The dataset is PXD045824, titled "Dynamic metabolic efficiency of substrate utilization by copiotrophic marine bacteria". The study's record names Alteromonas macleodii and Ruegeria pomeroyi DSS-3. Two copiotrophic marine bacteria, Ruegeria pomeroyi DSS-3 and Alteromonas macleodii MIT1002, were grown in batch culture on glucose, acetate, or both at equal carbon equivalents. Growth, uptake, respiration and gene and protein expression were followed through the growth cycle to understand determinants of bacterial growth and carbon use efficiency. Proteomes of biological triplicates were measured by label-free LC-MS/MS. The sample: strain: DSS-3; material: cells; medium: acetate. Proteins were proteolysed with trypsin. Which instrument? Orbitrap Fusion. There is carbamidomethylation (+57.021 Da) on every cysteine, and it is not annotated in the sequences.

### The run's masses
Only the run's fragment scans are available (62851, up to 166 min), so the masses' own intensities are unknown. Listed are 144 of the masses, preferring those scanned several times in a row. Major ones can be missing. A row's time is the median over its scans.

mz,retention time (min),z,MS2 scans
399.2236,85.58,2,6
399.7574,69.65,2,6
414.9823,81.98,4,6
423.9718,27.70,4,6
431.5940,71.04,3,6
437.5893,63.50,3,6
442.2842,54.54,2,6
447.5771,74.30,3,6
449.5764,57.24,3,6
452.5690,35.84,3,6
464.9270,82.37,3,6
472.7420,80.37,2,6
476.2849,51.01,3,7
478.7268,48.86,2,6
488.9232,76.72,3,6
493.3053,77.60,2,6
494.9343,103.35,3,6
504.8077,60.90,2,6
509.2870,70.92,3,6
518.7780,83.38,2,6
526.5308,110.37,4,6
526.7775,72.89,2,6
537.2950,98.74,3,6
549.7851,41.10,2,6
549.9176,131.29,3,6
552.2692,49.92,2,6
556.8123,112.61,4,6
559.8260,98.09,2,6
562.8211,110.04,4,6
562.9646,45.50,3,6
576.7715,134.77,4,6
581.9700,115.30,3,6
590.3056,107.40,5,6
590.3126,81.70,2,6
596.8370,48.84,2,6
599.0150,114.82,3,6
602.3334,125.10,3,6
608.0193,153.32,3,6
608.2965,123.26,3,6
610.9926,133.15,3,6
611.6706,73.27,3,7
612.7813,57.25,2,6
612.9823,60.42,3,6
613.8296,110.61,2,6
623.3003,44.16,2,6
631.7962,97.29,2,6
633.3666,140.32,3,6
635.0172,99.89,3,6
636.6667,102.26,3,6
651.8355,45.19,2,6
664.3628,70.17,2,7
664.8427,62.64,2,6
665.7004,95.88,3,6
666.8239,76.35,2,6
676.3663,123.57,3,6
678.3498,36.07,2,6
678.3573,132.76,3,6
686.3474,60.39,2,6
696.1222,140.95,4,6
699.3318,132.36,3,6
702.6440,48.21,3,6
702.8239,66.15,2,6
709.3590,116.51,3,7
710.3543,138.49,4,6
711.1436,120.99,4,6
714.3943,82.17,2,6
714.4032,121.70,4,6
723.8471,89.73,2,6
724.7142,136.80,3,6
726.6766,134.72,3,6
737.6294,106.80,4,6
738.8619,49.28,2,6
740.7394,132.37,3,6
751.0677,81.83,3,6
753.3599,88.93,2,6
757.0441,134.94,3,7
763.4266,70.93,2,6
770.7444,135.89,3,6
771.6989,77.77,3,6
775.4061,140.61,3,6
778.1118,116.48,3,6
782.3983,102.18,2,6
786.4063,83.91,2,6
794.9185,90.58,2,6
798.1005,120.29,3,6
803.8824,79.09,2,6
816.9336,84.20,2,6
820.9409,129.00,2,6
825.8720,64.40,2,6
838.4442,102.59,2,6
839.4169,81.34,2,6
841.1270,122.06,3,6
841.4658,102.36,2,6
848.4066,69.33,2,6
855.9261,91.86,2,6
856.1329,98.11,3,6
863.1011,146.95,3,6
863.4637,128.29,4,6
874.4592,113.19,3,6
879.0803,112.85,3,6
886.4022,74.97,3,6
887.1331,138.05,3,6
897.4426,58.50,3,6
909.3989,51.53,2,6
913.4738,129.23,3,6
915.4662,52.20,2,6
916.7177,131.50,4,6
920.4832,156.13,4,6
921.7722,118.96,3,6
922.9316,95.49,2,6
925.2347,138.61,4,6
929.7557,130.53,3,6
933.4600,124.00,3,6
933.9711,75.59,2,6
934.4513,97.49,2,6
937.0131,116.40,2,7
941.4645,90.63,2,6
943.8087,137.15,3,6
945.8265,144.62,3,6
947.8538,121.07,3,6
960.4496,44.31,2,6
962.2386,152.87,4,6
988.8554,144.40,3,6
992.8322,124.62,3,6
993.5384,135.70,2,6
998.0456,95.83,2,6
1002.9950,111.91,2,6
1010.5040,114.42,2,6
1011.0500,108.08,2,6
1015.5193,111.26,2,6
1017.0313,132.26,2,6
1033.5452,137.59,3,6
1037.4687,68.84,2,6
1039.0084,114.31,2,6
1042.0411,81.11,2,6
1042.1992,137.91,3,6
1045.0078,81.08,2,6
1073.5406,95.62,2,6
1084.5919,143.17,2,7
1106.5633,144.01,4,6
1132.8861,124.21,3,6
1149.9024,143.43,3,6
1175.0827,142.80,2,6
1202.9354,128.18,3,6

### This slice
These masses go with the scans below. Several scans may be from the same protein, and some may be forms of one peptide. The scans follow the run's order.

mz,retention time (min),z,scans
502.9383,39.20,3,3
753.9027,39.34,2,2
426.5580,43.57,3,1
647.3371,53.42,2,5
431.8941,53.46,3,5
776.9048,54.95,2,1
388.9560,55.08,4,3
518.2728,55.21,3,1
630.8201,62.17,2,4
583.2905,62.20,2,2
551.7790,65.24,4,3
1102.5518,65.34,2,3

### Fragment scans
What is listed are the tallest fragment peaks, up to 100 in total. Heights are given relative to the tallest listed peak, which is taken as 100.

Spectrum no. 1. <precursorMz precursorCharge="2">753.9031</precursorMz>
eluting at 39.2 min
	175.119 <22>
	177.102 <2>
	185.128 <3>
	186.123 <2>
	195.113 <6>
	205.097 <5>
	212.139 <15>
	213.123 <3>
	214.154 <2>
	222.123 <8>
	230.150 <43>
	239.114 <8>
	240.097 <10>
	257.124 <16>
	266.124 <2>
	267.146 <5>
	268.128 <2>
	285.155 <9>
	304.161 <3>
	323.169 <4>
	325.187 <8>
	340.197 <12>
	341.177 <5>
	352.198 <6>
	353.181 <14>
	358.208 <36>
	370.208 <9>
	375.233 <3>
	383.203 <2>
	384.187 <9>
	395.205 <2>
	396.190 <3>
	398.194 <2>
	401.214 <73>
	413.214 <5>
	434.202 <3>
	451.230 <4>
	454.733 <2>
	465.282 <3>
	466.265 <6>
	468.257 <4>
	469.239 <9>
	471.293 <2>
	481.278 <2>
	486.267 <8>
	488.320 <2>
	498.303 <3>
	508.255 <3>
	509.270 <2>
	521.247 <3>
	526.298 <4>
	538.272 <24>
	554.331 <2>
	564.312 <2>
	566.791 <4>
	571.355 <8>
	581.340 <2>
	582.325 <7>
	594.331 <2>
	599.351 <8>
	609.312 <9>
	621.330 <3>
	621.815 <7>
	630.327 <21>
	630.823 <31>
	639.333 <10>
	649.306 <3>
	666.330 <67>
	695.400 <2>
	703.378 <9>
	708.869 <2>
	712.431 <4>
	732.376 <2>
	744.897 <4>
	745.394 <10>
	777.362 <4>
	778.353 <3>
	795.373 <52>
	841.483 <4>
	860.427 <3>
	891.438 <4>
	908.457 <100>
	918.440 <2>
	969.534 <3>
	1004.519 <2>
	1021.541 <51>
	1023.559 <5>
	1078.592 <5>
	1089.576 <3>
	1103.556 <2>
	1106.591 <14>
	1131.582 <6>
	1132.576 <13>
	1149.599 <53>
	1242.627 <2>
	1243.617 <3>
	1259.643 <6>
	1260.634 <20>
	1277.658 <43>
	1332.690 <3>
Peak labels: 175.119 -> y1, 212.139 -> b2-H2O, 213.123 -> b2-NH3, 230.150 -> b2, 257.124 -> int(QQ), 266.124 -> int(GAH), 304.161 -> y2, 340.197 -> b3-H2O, 341.177 -> b3-NH3, 358.208 -> b3, 370.208 -> int(QQI), 383.203 -> y3-H2O, 384.187 -> y3-NH3, 398.194 -> y7++, 401.214 -> y3, 454.733 -> y8++, 468.257 -> b4-H2O, 469.239 -> b4-NH3, 486.267 -> b4, 498.303 -> int(KQQI), 521.247 -> y4-NH3, 538.272 -> y4, 566.791 -> y10-NH3++, 571.355 -> a5, 581.340 -> b5-H2O, 582.325 -> b5-NH3, 599.351 -> b5, 609.312 -> y5, 630.327 -> y11-H2O++, 630.823 -> y11-NH3++, 639.333 -> y11++, 649.306 -> y6-NH3, 666.330 -> y6, 703.378 -> y12++, 712.431 -> b6, 744.897 -> prec-H2O++, 745.394 -> prec-NH3++, 777.362 -> y7-H2O, 778.353 -> y7-NH3, 795.373 -> y7, 841.483 -> b7, 891.438 -> y8-NH3, 908.457 -> y8, 969.534 -> b9, 1004.519 -> y9-NH3, 1021.541 -> y9, 1078.592 -> a10, 1089.576 -> b10-NH3, 1106.591 -> b10, 1131.582 -> y10-H2O, 1132.576 -> y10-NH3, 1149.599 -> y10, 1259.643 -> y11-H2O, 1260.634 -> y11-NH3, 1277.658 -> y11, 1332.690 -> b12
Best hit: TKQQILEGAHPER - 0.99
From: Large ribosomal subunit protein uL13 (rplM, Q5LSS5)

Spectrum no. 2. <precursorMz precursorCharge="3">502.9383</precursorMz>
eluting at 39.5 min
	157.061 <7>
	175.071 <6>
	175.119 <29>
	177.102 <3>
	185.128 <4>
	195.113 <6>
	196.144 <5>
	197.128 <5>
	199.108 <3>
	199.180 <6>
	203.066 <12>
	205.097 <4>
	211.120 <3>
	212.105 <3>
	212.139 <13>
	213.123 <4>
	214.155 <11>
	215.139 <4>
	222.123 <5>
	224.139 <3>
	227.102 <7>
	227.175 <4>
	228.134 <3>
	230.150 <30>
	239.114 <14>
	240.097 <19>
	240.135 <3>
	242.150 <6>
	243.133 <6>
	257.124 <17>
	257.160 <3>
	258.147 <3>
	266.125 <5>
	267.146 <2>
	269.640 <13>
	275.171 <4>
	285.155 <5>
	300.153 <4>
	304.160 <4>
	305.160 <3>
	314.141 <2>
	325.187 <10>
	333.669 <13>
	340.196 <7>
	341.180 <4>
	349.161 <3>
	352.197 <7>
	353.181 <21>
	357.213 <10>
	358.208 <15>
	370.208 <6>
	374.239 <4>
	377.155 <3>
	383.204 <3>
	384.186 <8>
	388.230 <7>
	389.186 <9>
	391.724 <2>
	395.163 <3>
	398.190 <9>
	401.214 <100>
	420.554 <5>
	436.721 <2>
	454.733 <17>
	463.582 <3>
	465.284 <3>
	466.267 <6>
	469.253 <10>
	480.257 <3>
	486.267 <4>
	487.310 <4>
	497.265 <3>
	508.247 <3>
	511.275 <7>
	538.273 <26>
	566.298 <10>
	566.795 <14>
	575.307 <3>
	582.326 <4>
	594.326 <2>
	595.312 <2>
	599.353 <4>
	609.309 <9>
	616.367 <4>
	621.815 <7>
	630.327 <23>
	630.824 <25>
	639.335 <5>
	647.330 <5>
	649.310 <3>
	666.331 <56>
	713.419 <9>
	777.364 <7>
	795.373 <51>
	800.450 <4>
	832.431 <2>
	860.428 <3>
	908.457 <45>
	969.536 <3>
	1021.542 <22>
The same neutral mass as scan 1, at another charge and at about the same time. The peaks in common include scan 1's y5, y6, y7, y7++, y8, y8++, y9 and y11++.
Peak labels: 175.119 -> y1, 199.108 -> int(PE-CO), 199.180 -> int(IL-CO), 212.139 -> b2-H2O, 213.123 -> b2-NH3, 214.155 -> int(QI-CO), 215.139 -> int(LE-CO), 227.102 -> int(PE), 227.175 -> int(IL), 230.150 -> b2, 242.150 -> int(QI), 243.133 -> int(LE), 257.124 -> int(QQ), 257.160 -> int(KQ), 266.125 -> int(GAH), 269.640 -> y4++, 300.153 -> int(LEG), 304.160 -> y2, 305.160 -> y5++, 333.669 -> y6++, 340.196 -> b3-H2O, 341.180 -> b3-NH3, 358.208 -> b3, 370.208 -> int(QQI), 383.204 -> y3-H2O, 384.186 -> y3-NH3, 389.186 -> y7-H2O++, 398.190 -> y7++, 401.214 -> y3, 454.733 -> y8++, 469.253 -> y12+++, 486.267 -> b4, 497.265 -> prec-NH3+++, 511.275 -> y9++, 538.273 -> y4, 566.298 -> y10-H2O++, 566.795 -> y10-NH3++, 575.307 -> y10++, 582.326 -> b5-NH3, 599.353 -> b5, 609.309 -> y5, 630.327 -> y11-H2O++, 630.824 -> y11-NH3++, 639.335 -> y11++, 649.310 -> y6-NH3, 666.331 -> y6, 777.364 -> y7-H2O, 795.373 -> y7, 908.457 -> y8, 969.536 -> b9, 1021.542 -> y9
Best hit: TKQQILEGAHPER - 0.99
From: Large ribosomal subunit protein uL13 (rplM, Q5LSS5)

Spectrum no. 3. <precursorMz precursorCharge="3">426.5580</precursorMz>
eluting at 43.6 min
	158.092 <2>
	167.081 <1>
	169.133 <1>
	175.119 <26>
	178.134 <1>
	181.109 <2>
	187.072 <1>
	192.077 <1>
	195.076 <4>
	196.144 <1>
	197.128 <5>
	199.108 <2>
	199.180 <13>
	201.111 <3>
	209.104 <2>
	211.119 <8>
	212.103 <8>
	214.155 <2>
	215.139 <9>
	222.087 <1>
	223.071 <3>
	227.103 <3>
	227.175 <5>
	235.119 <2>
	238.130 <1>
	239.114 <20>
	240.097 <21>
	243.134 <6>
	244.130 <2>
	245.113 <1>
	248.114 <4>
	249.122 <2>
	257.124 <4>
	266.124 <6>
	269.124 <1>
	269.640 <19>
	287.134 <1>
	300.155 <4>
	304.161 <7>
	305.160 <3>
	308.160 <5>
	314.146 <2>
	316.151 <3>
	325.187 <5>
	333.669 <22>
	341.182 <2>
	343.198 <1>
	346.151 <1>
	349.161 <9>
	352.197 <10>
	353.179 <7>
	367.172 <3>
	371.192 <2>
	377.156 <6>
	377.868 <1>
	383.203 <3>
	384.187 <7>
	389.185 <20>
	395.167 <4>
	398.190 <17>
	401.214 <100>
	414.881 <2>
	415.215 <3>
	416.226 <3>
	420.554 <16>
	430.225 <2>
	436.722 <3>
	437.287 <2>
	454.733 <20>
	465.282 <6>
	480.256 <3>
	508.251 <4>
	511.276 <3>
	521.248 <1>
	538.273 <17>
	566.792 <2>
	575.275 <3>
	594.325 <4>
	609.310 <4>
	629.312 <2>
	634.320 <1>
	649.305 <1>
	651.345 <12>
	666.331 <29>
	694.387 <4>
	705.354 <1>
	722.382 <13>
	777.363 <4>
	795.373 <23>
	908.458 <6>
Relative to scan 1, this peptide measures about 229.14 Da lighter. Recurring here: that scan's y3, y4, y5, y6, y7, y7++, y8 and y8++. Moved by the same mass: scan 1's b4 to 257.124 (b2 here).
Peak labels: 158.092 -> y1-NH3, 175.119 -> y1, 181.109 -> int(AH-CO), 187.072 -> int(EG), 199.108 -> int(PE-CO), 199.180 -> int(IL-CO), 201.111 -> y3++, 209.104 -> int(AH), 215.139 -> int(LE-CO), 227.103 -> int(PE), 227.175 -> int(IL), 235.119 -> int(HP), 239.114 -> b2-H2O, 240.097 -> b2-NH3, 243.134 -> int(LE), 257.124 -> b2, 266.124 -> int(GAH), 269.640 -> y4++, 287.134 -> y2-NH3, 300.155 -> int(LEG), 304.161 -> y2, 305.160 -> y5++, 333.669 -> y6++, 352.197 -> b3-H2O, 353.179 -> b3-NH3, 371.192 -> int(LEGA), 383.203 -> y3-H2O, 384.187 -> y3-NH3, 389.185 -> y7-H2O++, 395.167 -> int(EGAH), 398.190 -> y7++, 401.214 -> y3, 420.554 -> prec-H2O+++, 430.225 -> b8-H2O++, 454.733 -> y8++, 465.282 -> b4-H2O, 511.276 -> y9++, 521.248 -> y4-NH3, 538.273 -> y4, 566.792 -> y10-NH3++, 594.325 -> b5-H2O, 609.310 -> y5, 649.305 -> y6-NH3, 651.345 -> b6-H2O, 666.331 -> y6, 722.382 -> b7-H2O, 777.363 -> y7-H2O, 795.373 -> y7, 908.458 -> y8
Best hit: QQILEGAHPER - 0.99
From: Large ribosomal subunit protein uL13 (rplM, Q5LSS5)

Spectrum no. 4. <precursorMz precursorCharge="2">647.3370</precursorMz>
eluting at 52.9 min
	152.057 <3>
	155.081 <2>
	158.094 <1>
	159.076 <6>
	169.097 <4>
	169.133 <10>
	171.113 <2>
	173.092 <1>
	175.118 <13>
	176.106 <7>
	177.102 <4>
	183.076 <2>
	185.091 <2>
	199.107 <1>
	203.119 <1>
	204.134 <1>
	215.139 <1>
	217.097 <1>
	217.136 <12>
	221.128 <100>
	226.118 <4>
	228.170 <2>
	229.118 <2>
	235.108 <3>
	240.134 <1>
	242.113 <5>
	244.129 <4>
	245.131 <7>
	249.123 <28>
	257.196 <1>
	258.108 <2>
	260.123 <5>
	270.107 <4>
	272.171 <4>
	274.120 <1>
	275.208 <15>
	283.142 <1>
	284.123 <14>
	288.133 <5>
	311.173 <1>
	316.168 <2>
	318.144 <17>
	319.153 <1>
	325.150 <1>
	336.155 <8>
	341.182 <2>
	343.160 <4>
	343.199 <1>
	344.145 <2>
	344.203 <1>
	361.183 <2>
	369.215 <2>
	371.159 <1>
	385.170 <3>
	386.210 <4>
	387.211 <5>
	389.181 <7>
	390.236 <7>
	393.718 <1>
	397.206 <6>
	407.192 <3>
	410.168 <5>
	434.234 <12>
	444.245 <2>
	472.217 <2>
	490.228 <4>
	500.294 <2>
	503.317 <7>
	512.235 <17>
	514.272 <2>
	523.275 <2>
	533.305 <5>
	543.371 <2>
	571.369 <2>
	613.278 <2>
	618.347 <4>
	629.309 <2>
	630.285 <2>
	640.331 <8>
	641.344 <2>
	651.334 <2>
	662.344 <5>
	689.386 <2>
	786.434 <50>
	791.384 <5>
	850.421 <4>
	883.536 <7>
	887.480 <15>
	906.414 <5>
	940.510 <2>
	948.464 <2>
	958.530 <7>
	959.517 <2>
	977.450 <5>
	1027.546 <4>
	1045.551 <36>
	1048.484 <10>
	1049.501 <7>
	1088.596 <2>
Peak labels: 155.081 -> int(AT-H2O), 159.076 -> int(SA), 169.097 -> int(PA), 171.113 -> int(TP-CO), 173.092 -> int(AT), 199.107 -> int(TP), 217.097 -> int(FS-H2O), 221.128 -> a2, 229.118 -> int(DI), 235.108 -> int(FS), 242.113 -> int(SAT-H2O), 244.129 -> int(DK), 249.123 -> b2, 257.196 -> y2-H2O, 260.123 -> int(SAT), 275.208 -> y2, 284.123 -> int(PAD), 318.144 -> b3-H2O, 336.155 -> b3, 341.182 -> int(ATPA), 344.145 -> int(DID), 385.170 -> int(TPAD), 389.181 -> b4-H2O, 390.236 -> y3, 393.718 -> y7++, 397.206 -> int(PADI), 407.192 -> b4, 444.245 -> y8++, 490.228 -> b5-H2O, 503.317 -> y4, 512.235 -> int(PADID), 514.272 -> y10-H2O++, 523.275 -> y10++, 618.347 -> y5, 640.331 -> int(PADIDK), 689.386 -> y6, 786.434 -> y7, 887.480 -> y8, 940.510 -> y9-H2O, 958.530 -> y9, 1027.546 -> y10-H2O, 1045.551 -> y10
Best hit: TFSATPADIDKK - 0.99
From: Large ribosomal subunit protein uL13 (rplM, Q5LSS5)

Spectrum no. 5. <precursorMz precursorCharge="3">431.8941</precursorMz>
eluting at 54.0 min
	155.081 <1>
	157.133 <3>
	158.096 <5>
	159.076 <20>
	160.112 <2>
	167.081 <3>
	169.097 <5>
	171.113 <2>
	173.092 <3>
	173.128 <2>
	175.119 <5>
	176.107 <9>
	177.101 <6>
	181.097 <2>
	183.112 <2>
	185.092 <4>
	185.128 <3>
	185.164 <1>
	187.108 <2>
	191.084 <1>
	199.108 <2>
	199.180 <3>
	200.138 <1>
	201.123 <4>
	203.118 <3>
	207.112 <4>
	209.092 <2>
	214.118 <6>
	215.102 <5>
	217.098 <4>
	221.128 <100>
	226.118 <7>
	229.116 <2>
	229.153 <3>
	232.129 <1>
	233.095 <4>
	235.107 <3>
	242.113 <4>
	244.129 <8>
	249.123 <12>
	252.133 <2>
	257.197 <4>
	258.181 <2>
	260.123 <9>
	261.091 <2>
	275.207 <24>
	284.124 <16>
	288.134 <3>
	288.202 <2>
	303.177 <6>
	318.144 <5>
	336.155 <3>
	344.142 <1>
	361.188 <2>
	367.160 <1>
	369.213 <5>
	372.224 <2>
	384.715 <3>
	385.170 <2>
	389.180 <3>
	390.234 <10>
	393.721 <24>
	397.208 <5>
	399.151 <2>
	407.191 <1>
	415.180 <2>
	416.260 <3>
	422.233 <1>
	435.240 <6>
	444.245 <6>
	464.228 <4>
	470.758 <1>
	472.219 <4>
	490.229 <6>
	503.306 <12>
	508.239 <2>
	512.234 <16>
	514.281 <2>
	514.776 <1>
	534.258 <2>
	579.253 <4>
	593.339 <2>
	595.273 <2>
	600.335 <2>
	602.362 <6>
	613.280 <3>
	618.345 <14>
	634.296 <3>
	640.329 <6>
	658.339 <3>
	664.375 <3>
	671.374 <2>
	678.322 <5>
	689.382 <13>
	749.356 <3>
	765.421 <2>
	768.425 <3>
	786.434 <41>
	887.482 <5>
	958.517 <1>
The same neutral mass as scan 4, at another charge. Recurring here: scan 4's y3, y5, y6, y7, y7++, y8, y8++ and y9.
Peak labels: 155.081 -> int(AT-H2O), 159.076 -> int(SA), 169.097 -> int(PA), 171.113 -> int(TP-CO), 173.092 -> int(AT), 181.097 -> int(TP-H2O), 187.108 -> y3-NH3++, 199.108 -> int(TP), 201.123 -> int(DI-CO), 207.112 -> int(FS-CO), 217.098 -> int(FS-H2O), 221.128 -> a2, 229.116 -> int(DI), 235.107 -> int(FS), 242.113 -> int(SAT-H2O), 244.129 -> int(DK), 249.123 -> b2, 257.197 -> y2-H2O, 258.181 -> y2-NH3, 260.123 -> int(SAT), 275.207 -> y2, 284.124 -> int(PAD), 318.144 -> b3-H2O, 336.155 -> b3, 344.142 -> int(DID), 372.224 -> y3-H2O, 384.715 -> y7-H2O++, 385.170 -> int(TPAD), 389.180 -> b4-H2O, 390.234 -> y3, 393.721 -> y7++, 397.208 -> int(PADI), 407.191 -> b4, 415.180 -> int(ADID), 435.240 -> y8-H2O++, 444.245 -> y8++, 470.758 -> y9-H2O++, 490.229 -> b5-H2O, 508.239 -> b5, 512.234 -> int(PADID), 600.335 -> y5-H2O, 618.345 -> y5, 640.329 -> int(PADIDK), 671.374 -> y6-H2O, 689.382 -> y6, 768.425 -> y7-H2O, 786.434 -> y7, 887.482 -> y8, 958.517 -> y9
Best hit: TFSATPADIDKK - 0.99
From: Large ribosomal subunit protein uL13 (rplM, Q5LSS5)

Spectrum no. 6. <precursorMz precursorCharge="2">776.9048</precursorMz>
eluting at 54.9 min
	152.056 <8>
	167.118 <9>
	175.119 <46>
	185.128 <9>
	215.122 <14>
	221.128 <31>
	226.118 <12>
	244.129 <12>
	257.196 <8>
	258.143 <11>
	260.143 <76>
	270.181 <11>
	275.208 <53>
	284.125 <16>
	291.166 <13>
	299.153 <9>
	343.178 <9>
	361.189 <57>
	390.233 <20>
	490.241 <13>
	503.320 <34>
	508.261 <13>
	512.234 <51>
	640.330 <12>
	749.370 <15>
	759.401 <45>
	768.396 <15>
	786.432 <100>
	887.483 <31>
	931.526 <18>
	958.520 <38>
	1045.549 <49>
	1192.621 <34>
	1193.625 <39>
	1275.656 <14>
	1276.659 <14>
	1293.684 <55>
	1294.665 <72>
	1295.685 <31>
Relative to scan 5, this peptide measures about 259.13 Da heavier. Recurring here: scan 5's y2, y3, y7, y8 and y9. Moved by the same mass: that scan's b2 to 508.261 (b4 here).
Peak labels: 244.129 -> int(DK), 257.196 -> y2-H2O, 260.143 -> b2, 275.208 -> y2, 284.125 -> int(PAD), 343.178 -> b3-H2O, 361.189 -> b3, 390.233 -> y3, 490.241 -> b4-H2O, 503.320 -> y4, 508.261 -> b4, 512.234 -> int(PADID), 640.330 -> int(PADIDK), 749.370 -> b7-H2O, 768.396 -> prec-NH3++, 786.432 -> y7, 887.483 -> y8, 958.520 -> y9, 1045.549 -> y10, 1192.621 -> y11, 1193.625 -> y11 isotope, 1275.656 -> y12-H2O, 1276.659 -> y12-NH3, 1293.684 -> y12
Best hit: MKTFSATPADIDKK - 0.99
From: Large ribosomal subunit protein uL13 (rplM, Q5LSS5)

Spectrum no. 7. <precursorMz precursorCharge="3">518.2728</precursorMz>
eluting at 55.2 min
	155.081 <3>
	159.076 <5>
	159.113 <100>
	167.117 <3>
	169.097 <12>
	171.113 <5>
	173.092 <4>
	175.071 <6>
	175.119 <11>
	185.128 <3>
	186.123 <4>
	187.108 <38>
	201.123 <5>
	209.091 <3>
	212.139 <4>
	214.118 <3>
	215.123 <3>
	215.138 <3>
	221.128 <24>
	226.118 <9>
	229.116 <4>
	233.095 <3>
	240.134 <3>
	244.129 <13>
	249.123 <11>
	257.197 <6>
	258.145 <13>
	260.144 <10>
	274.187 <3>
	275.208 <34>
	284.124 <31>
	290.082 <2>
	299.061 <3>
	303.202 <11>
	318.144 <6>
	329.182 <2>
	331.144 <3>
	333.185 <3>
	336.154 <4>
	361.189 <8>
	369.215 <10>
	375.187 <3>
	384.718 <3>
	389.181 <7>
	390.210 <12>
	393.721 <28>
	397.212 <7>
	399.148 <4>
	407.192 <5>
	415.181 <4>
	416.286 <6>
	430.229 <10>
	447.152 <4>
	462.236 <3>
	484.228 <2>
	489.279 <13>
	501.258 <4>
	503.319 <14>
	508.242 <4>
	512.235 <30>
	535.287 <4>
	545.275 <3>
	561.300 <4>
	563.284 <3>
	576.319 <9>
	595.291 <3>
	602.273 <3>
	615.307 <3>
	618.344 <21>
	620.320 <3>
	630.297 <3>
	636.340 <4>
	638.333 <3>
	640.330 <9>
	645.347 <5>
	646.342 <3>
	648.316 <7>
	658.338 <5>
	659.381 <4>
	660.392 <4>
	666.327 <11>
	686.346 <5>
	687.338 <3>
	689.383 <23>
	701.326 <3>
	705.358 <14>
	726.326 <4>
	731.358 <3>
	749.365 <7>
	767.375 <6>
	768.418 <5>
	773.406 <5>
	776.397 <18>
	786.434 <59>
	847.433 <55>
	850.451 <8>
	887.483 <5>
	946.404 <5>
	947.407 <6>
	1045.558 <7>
The same neutral mass as scan 6, in a different charge state and at about the same time. Recurring here: scan 6's b2, b3, y2, y4, y7, y8 and y10.
Peak labels: 187.108 -> y3-NH3++, 257.197 -> y2-H2O, 260.144 -> b2, 275.208 -> y2, 284.124 -> int(PAD), 318.144 -> int(TFS-H2O), 336.154 -> int(TFS), 361.189 -> b3, 375.187 -> b7-H2O++, 384.718 -> y7-H2O++, 393.721 -> y7++, 407.192 -> int(TFSA), 415.181 -> int(ADID), 503.319 -> y4, 512.235 -> int(PADID), 595.291 -> b5, 618.344 -> y5, 638.333 -> y12-H2O++, 640.330 -> int(PADIDK), 648.316 -> b6-H2O, 666.327 -> b6, 689.383 -> y6, 749.365 -> b7-H2O, 767.375 -> b7, 768.418 -> y7-H2O, 786.434 -> y7, 887.483 -> y8, 1045.558 -> y10
Best hit: MKTFSATPADIDKK - 0.99
From: Large ribosomal subunit protein uL13 (rplM, Q5LSS5)

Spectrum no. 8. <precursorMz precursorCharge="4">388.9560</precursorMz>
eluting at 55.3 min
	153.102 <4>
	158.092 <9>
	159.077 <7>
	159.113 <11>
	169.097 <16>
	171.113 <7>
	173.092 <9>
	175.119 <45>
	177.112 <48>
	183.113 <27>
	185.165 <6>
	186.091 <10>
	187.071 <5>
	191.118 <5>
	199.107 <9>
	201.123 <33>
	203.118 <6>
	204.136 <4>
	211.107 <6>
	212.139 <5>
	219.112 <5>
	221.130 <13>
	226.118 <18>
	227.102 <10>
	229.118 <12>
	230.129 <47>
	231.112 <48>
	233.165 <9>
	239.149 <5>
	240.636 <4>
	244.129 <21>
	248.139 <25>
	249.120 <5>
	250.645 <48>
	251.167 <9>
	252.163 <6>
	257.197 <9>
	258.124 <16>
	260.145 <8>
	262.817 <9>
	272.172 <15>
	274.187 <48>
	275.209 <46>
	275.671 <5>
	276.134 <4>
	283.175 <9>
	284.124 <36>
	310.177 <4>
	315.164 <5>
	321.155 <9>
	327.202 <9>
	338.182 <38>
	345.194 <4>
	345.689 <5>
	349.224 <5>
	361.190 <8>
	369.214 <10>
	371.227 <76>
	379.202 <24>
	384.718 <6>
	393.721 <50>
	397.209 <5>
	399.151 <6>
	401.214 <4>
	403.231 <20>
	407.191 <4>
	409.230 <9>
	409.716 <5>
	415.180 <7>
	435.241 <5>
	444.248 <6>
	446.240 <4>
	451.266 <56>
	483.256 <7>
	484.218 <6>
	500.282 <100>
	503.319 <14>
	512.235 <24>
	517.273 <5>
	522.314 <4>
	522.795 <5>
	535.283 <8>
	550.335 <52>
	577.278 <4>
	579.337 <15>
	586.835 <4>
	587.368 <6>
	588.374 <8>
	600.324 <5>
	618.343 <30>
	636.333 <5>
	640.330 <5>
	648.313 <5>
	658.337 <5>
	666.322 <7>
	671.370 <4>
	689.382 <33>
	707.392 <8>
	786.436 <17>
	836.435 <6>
The same neutral mass as scan 6, in a different charge state and at about the same time. The peaks in common include scan 6's b2, b3, y2, y4 and y7.
Peak labels: 252.163 -> y4++, 257.197 -> y2-H2O, 260.145 -> b2, 262.817 -> y7+++, 275.209 -> y2, 345.194 -> y6++, 361.190 -> b3, 384.718 -> y7-H2O++, 393.721 -> y7++, 435.241 -> y8-H2O++, 444.248 -> y8++, 503.319 -> y4, 577.278 -> b5-H2O, 618.343 -> y5, 648.313 -> b6-H2O, 666.322 -> b6, 671.370 -> y6-H2O, 689.382 -> y6, 786.436 -> y7
Best hit: MKTFSATPADIDKK - 0.99
From: Large ribosomal subunit protein uL13 (rplM, Q5LSS5)

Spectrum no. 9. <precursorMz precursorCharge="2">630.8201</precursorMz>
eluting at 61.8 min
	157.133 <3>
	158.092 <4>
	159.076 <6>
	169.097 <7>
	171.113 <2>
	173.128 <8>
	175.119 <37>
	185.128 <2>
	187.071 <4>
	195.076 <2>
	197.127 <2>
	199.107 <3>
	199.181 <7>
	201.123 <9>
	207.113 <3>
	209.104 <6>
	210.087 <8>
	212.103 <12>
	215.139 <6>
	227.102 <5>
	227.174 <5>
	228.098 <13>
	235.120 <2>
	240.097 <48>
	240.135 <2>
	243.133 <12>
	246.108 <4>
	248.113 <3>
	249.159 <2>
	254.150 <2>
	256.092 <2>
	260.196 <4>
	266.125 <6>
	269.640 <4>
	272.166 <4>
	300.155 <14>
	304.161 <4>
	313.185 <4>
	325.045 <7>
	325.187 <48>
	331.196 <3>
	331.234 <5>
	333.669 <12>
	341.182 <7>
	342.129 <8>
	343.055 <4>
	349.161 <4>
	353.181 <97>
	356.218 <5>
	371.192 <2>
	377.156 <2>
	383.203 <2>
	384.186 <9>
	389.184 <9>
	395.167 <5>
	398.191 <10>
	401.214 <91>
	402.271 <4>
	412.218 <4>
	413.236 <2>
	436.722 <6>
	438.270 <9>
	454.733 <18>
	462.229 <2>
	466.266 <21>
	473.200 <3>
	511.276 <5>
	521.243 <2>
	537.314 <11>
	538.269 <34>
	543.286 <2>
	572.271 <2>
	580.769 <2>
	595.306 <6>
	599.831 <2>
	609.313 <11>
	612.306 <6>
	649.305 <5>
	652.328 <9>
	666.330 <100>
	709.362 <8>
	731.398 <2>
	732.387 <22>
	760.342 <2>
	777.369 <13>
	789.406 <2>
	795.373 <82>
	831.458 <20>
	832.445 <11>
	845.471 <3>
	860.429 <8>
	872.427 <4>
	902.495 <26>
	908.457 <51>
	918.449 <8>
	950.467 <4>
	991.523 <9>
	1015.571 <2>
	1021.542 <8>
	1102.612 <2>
Against scan 3, the neutral mass is about 17.03 Da lighter. Recurring here: scan 3's y5, y6, y6++, y7, y7++, y8, y8++ and y9++. Moved by the same mass: that scan's b2 to 240.097.
Peak labels: 158.092 -> y1-NH3, 159.076 -> int(EG-CO), 175.119 -> y1, 187.071 -> int(EG), 199.107 -> int(PE-CO), 199.181 -> int(IL-CO), 209.104 -> int(AH), 212.103 -> a2, 215.139 -> int(LE-CO), 227.102 -> int(PE), 227.174 -> int(IL), 235.120 -> int(HP), 240.097 -> b2, 243.133 -> int(LE), 266.125 -> int(GAH), 300.155 -> int(LEG), 304.161 -> y2, 325.187 -> a3, 333.669 -> y6++, 353.181 -> b3, 356.218 -> int(ILE), 371.192 -> int(LEGA), 383.203 -> y3-H2O, 384.186 -> y3-NH3, 389.184 -> y7-H2O++, 395.167 -> int(EGAH), 398.191 -> y7++, 401.214 -> y3, 413.236 -> int(ILEG), 438.270 -> a4, 454.733 -> y8++, 466.266 -> b4, 511.276 -> y9++, 521.243 -> y4-NH3, 538.269 -> y4, 595.306 -> b5, 609.313 -> y5, 649.305 -> y6-NH3, 652.328 -> b6, 666.330 -> y6, 777.369 -> y7-H2O, 795.373 -> y7, 860.429 -> b8, 908.457 -> y8, 1021.542 -> y9
Best hit: (-17.03)-QQILEGAHPER - 0.99
From: Large ribosomal subunit protein uL13 (rplM, Q5LSS5)

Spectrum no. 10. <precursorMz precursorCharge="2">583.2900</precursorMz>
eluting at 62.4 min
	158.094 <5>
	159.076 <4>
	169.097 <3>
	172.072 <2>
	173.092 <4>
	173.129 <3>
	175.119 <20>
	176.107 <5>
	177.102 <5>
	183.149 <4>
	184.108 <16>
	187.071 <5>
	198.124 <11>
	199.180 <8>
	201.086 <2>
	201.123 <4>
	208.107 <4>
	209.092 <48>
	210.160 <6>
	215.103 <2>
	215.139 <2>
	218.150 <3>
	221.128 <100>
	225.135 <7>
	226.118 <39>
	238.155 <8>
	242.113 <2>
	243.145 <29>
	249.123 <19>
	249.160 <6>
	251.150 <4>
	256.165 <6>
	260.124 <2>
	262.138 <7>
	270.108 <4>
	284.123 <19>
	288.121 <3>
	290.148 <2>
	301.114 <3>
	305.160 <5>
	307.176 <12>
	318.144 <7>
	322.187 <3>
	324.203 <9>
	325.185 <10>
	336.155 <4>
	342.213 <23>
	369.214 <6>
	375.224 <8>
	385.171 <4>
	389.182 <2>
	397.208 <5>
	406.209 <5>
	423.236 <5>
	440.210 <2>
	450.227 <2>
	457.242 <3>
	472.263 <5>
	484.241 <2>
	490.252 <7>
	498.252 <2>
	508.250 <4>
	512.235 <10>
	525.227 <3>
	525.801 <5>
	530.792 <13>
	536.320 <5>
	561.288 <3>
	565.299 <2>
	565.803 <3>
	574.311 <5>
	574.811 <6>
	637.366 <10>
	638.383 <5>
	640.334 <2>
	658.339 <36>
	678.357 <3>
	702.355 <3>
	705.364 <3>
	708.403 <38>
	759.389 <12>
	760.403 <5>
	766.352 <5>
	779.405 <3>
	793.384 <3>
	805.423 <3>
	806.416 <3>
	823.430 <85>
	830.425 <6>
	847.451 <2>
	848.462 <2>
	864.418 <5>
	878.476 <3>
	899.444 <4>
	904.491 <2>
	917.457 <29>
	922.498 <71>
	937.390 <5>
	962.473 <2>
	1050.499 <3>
Compared with scan 4, this peptide measures about 128.09 Da lighter. Shared peaks include that scan's b2 and b3. Shifted by that mass: that scan's y3 to 262.138 (y2 here), y4 to 375.224 (y3 here), y5 to 490.252 (y4 here), y6 to 561.288 (y5 here), y7 to 658.339 (y6 here).
Peak labels: 221.128 -> a2, 242.113 -> int(SAT-H2O), 249.123 -> b2, 260.124 -> int(SAT), 262.138 -> y2, 284.123 -> int(PAD), 318.144 -> b3-H2O, 336.155 -> b3, 375.224 -> y3, 385.171 -> int(TPAD), 389.182 -> b4-H2O, 397.208 -> int(PADI), 450.227 -> y9-H2O++, 490.252 -> y4, 512.235 -> int(PADID), 561.288 -> y5, 640.334 -> y6-H2O, 658.339 -> y6, 759.389 -> y7, 830.425 -> y8, 899.444 -> y9-H2O, 917.457 -> y9
Best hit: TFSATPADIDK - 0.99
From: Large ribosomal subunit protein uL13 (rplM, Q5LSS5)
Probable co-eluting peptide: NKVDATLTFR [z=2] - 175.119 -> y1, 243.145 -> b2, 322.187 -> y2, 342.213 -> b3, 423.236 -> y3, 457.242 -> b4, 536.320 -> y4, 637.366 -> y5, 708.403 -> y6, 823.430 -> y7, 922.498 -> y8

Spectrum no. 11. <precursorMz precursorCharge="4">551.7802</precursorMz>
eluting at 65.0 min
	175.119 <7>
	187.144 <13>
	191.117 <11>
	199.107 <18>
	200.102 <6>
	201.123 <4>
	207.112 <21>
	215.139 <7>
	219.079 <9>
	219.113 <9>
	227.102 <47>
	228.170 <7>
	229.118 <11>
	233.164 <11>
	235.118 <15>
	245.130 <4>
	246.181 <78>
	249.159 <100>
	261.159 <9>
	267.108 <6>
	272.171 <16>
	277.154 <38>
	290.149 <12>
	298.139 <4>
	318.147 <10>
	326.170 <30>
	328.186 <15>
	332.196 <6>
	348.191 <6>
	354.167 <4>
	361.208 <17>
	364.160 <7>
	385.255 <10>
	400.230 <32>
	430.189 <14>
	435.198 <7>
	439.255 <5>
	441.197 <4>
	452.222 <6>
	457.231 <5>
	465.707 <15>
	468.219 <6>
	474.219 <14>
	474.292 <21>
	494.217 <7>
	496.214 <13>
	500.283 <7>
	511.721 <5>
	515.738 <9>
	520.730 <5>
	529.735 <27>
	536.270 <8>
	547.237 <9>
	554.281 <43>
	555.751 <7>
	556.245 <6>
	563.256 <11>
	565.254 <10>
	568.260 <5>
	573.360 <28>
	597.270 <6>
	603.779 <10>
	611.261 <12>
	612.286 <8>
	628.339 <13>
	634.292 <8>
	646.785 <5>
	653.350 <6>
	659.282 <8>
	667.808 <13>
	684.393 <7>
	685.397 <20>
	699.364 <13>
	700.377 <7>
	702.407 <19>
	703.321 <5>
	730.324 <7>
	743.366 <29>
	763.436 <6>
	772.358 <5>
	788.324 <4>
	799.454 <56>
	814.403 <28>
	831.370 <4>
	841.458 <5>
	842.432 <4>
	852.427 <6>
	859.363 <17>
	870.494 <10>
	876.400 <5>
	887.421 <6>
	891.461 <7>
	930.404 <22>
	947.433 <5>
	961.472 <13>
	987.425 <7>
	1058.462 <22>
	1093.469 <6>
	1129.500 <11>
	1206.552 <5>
Peak labels: 228.170 -> y2-H2O, 246.181 -> y2, 249.159 -> a2, 277.154 -> b2, 298.139 -> int(APE), 326.170 -> int(PEV), 328.186 -> int(VLD), 348.191 -> b3, 361.208 -> y3, 364.160 -> int(EHP), 400.230 -> y7++, 435.198 -> int(PHEA), 439.255 -> int(PEVL), 457.231 -> int(EVLD), 474.292 -> y4, 554.281 -> int(PEVLD), 563.256 -> int(PHEAQ), 568.260 -> b10++, 573.360 -> y5, 603.779 -> b11++, 634.292 -> int(PHEAQA), 653.350 -> int(PEVLDV), 667.808 -> b12++, 684.393 -> y6-H2O, 702.407 -> y6, 703.321 -> b13++, 772.358 -> b7, 799.454 -> y7, 870.494 -> y8, 1206.552 -> b11
Best hit: IYAGTEHPHEAQAPEVLDVK - 0.99
From: Large ribosomal subunit protein uL13 (rplM, Q5LSS5)

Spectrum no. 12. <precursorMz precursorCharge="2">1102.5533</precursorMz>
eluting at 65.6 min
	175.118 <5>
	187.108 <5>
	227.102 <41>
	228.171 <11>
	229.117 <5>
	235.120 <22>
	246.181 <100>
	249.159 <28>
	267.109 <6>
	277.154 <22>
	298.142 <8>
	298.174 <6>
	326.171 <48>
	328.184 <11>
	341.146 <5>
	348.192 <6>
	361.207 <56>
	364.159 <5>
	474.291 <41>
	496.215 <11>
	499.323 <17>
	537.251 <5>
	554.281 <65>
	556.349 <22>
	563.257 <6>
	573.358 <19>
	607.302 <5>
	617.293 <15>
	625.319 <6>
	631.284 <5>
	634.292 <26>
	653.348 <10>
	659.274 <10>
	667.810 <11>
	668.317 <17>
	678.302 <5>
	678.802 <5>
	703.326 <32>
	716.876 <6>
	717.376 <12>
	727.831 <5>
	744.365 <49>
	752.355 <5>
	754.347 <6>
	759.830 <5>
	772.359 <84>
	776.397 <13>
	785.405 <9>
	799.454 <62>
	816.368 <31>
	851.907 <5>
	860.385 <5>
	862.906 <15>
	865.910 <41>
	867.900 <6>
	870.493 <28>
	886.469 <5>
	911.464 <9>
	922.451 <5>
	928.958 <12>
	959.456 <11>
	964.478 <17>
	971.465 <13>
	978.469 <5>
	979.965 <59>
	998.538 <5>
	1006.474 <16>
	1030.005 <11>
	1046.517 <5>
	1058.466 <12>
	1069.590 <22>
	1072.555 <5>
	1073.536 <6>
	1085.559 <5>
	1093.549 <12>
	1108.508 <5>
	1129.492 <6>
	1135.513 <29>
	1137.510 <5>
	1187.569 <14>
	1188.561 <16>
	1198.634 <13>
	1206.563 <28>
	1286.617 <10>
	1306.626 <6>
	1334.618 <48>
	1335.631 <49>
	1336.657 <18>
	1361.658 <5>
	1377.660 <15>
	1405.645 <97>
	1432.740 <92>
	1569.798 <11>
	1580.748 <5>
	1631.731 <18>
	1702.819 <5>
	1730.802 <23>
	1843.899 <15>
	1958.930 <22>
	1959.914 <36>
The same neutral mass as scan 11, in a different charge state. Recurring here: scan 11's b12++, b13++, y2, y3, y4, y5, y7 and y8.
Peak labels: 227.102 -> int(PE), 228.171 -> y2-H2O, 229.117 -> int(EV), 235.120 -> int(HP), 246.181 -> y2, 249.159 -> a2, 267.109 -> int(EH), 277.154 -> b2, 298.142 -> int(APE), 326.171 -> int(PEV), 328.184 -> int(VLD), 348.192 -> b3, 361.207 -> y3, 364.159 -> int(EHP), 474.291 -> y4, 554.281 -> int(PEVLD), 563.257 -> int(PHEAQ), 573.358 -> y5, 617.293 -> b6-H2O, 634.292 -> int(PHEAQA), 653.348 -> int(PEVLDV), 667.810 -> b12++, 668.317 -> b12++ isotope, 703.326 -> b13++, 716.876 -> y13++, 744.365 -> a7, 754.347 -> b7-H2O, 772.359 -> b7, 776.397 -> y14-H2O++, 785.405 -> y14++, 799.454 -> y7, 816.368 -> b15++, 865.910 -> b16++, 870.493 -> y8, 922.451 -> b17++, 928.958 -> y17++, 964.478 -> y18++, 979.965 -> b18++, 998.538 -> y9, 1006.474 -> b9, 1069.590 -> y10, 1093.549 -> prec-H2O++, 1135.513 -> b10, 1198.634 -> y11, 1206.563 -> b11, 1334.618 -> b12, 1335.631 -> b12 isotope, 1377.660 -> a13, 1405.645 -> b13, 1432.740 -> y13, 1569.798 -> y14, 1631.731 -> b15, 1702.819 -> a16, 1730.802 -> b16, 1843.899 -> b17, 1958.930 -> b18
Best hit: IYAGTEHPHEAQAPEVLDVK - 0.99
From: Large ribosomal subunit protein uL13 (rplM, Q5LSS5)

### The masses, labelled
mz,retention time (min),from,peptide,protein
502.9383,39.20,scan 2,TKQQILEGAHPER,rplM
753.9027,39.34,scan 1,TKQQILEGAHPER,rplM
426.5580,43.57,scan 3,QQILEGAHPER,rplM
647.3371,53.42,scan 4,TFSATPADIDKK,rplM
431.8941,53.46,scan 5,TFSATPADIDKK,rplM
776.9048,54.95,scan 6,MKTFSATPADIDKK,rplM
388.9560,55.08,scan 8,MKTFSATPADIDKK,rplM
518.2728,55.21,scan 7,MKTFSATPADIDKK,rplM
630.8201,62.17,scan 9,(-17.03)-QQILEGAHPER,rplM
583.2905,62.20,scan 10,TFSATPADIDK,rplM
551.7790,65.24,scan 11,IYAGTEHPHEAQAPEVLDVK,rplM
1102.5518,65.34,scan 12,IYAGTEHPHEAQAPEVLDVK,rplM

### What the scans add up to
- Scans 1, 2, 3, 4, 5, 6, 7, 8, 9, 10, 11 and 12: 6 peptides of Large ribosomal subunit protein uL13 (rplM, Q5LSS5). These scans cover residues 1-14, 87-99 and 124-143 of its 152 residues.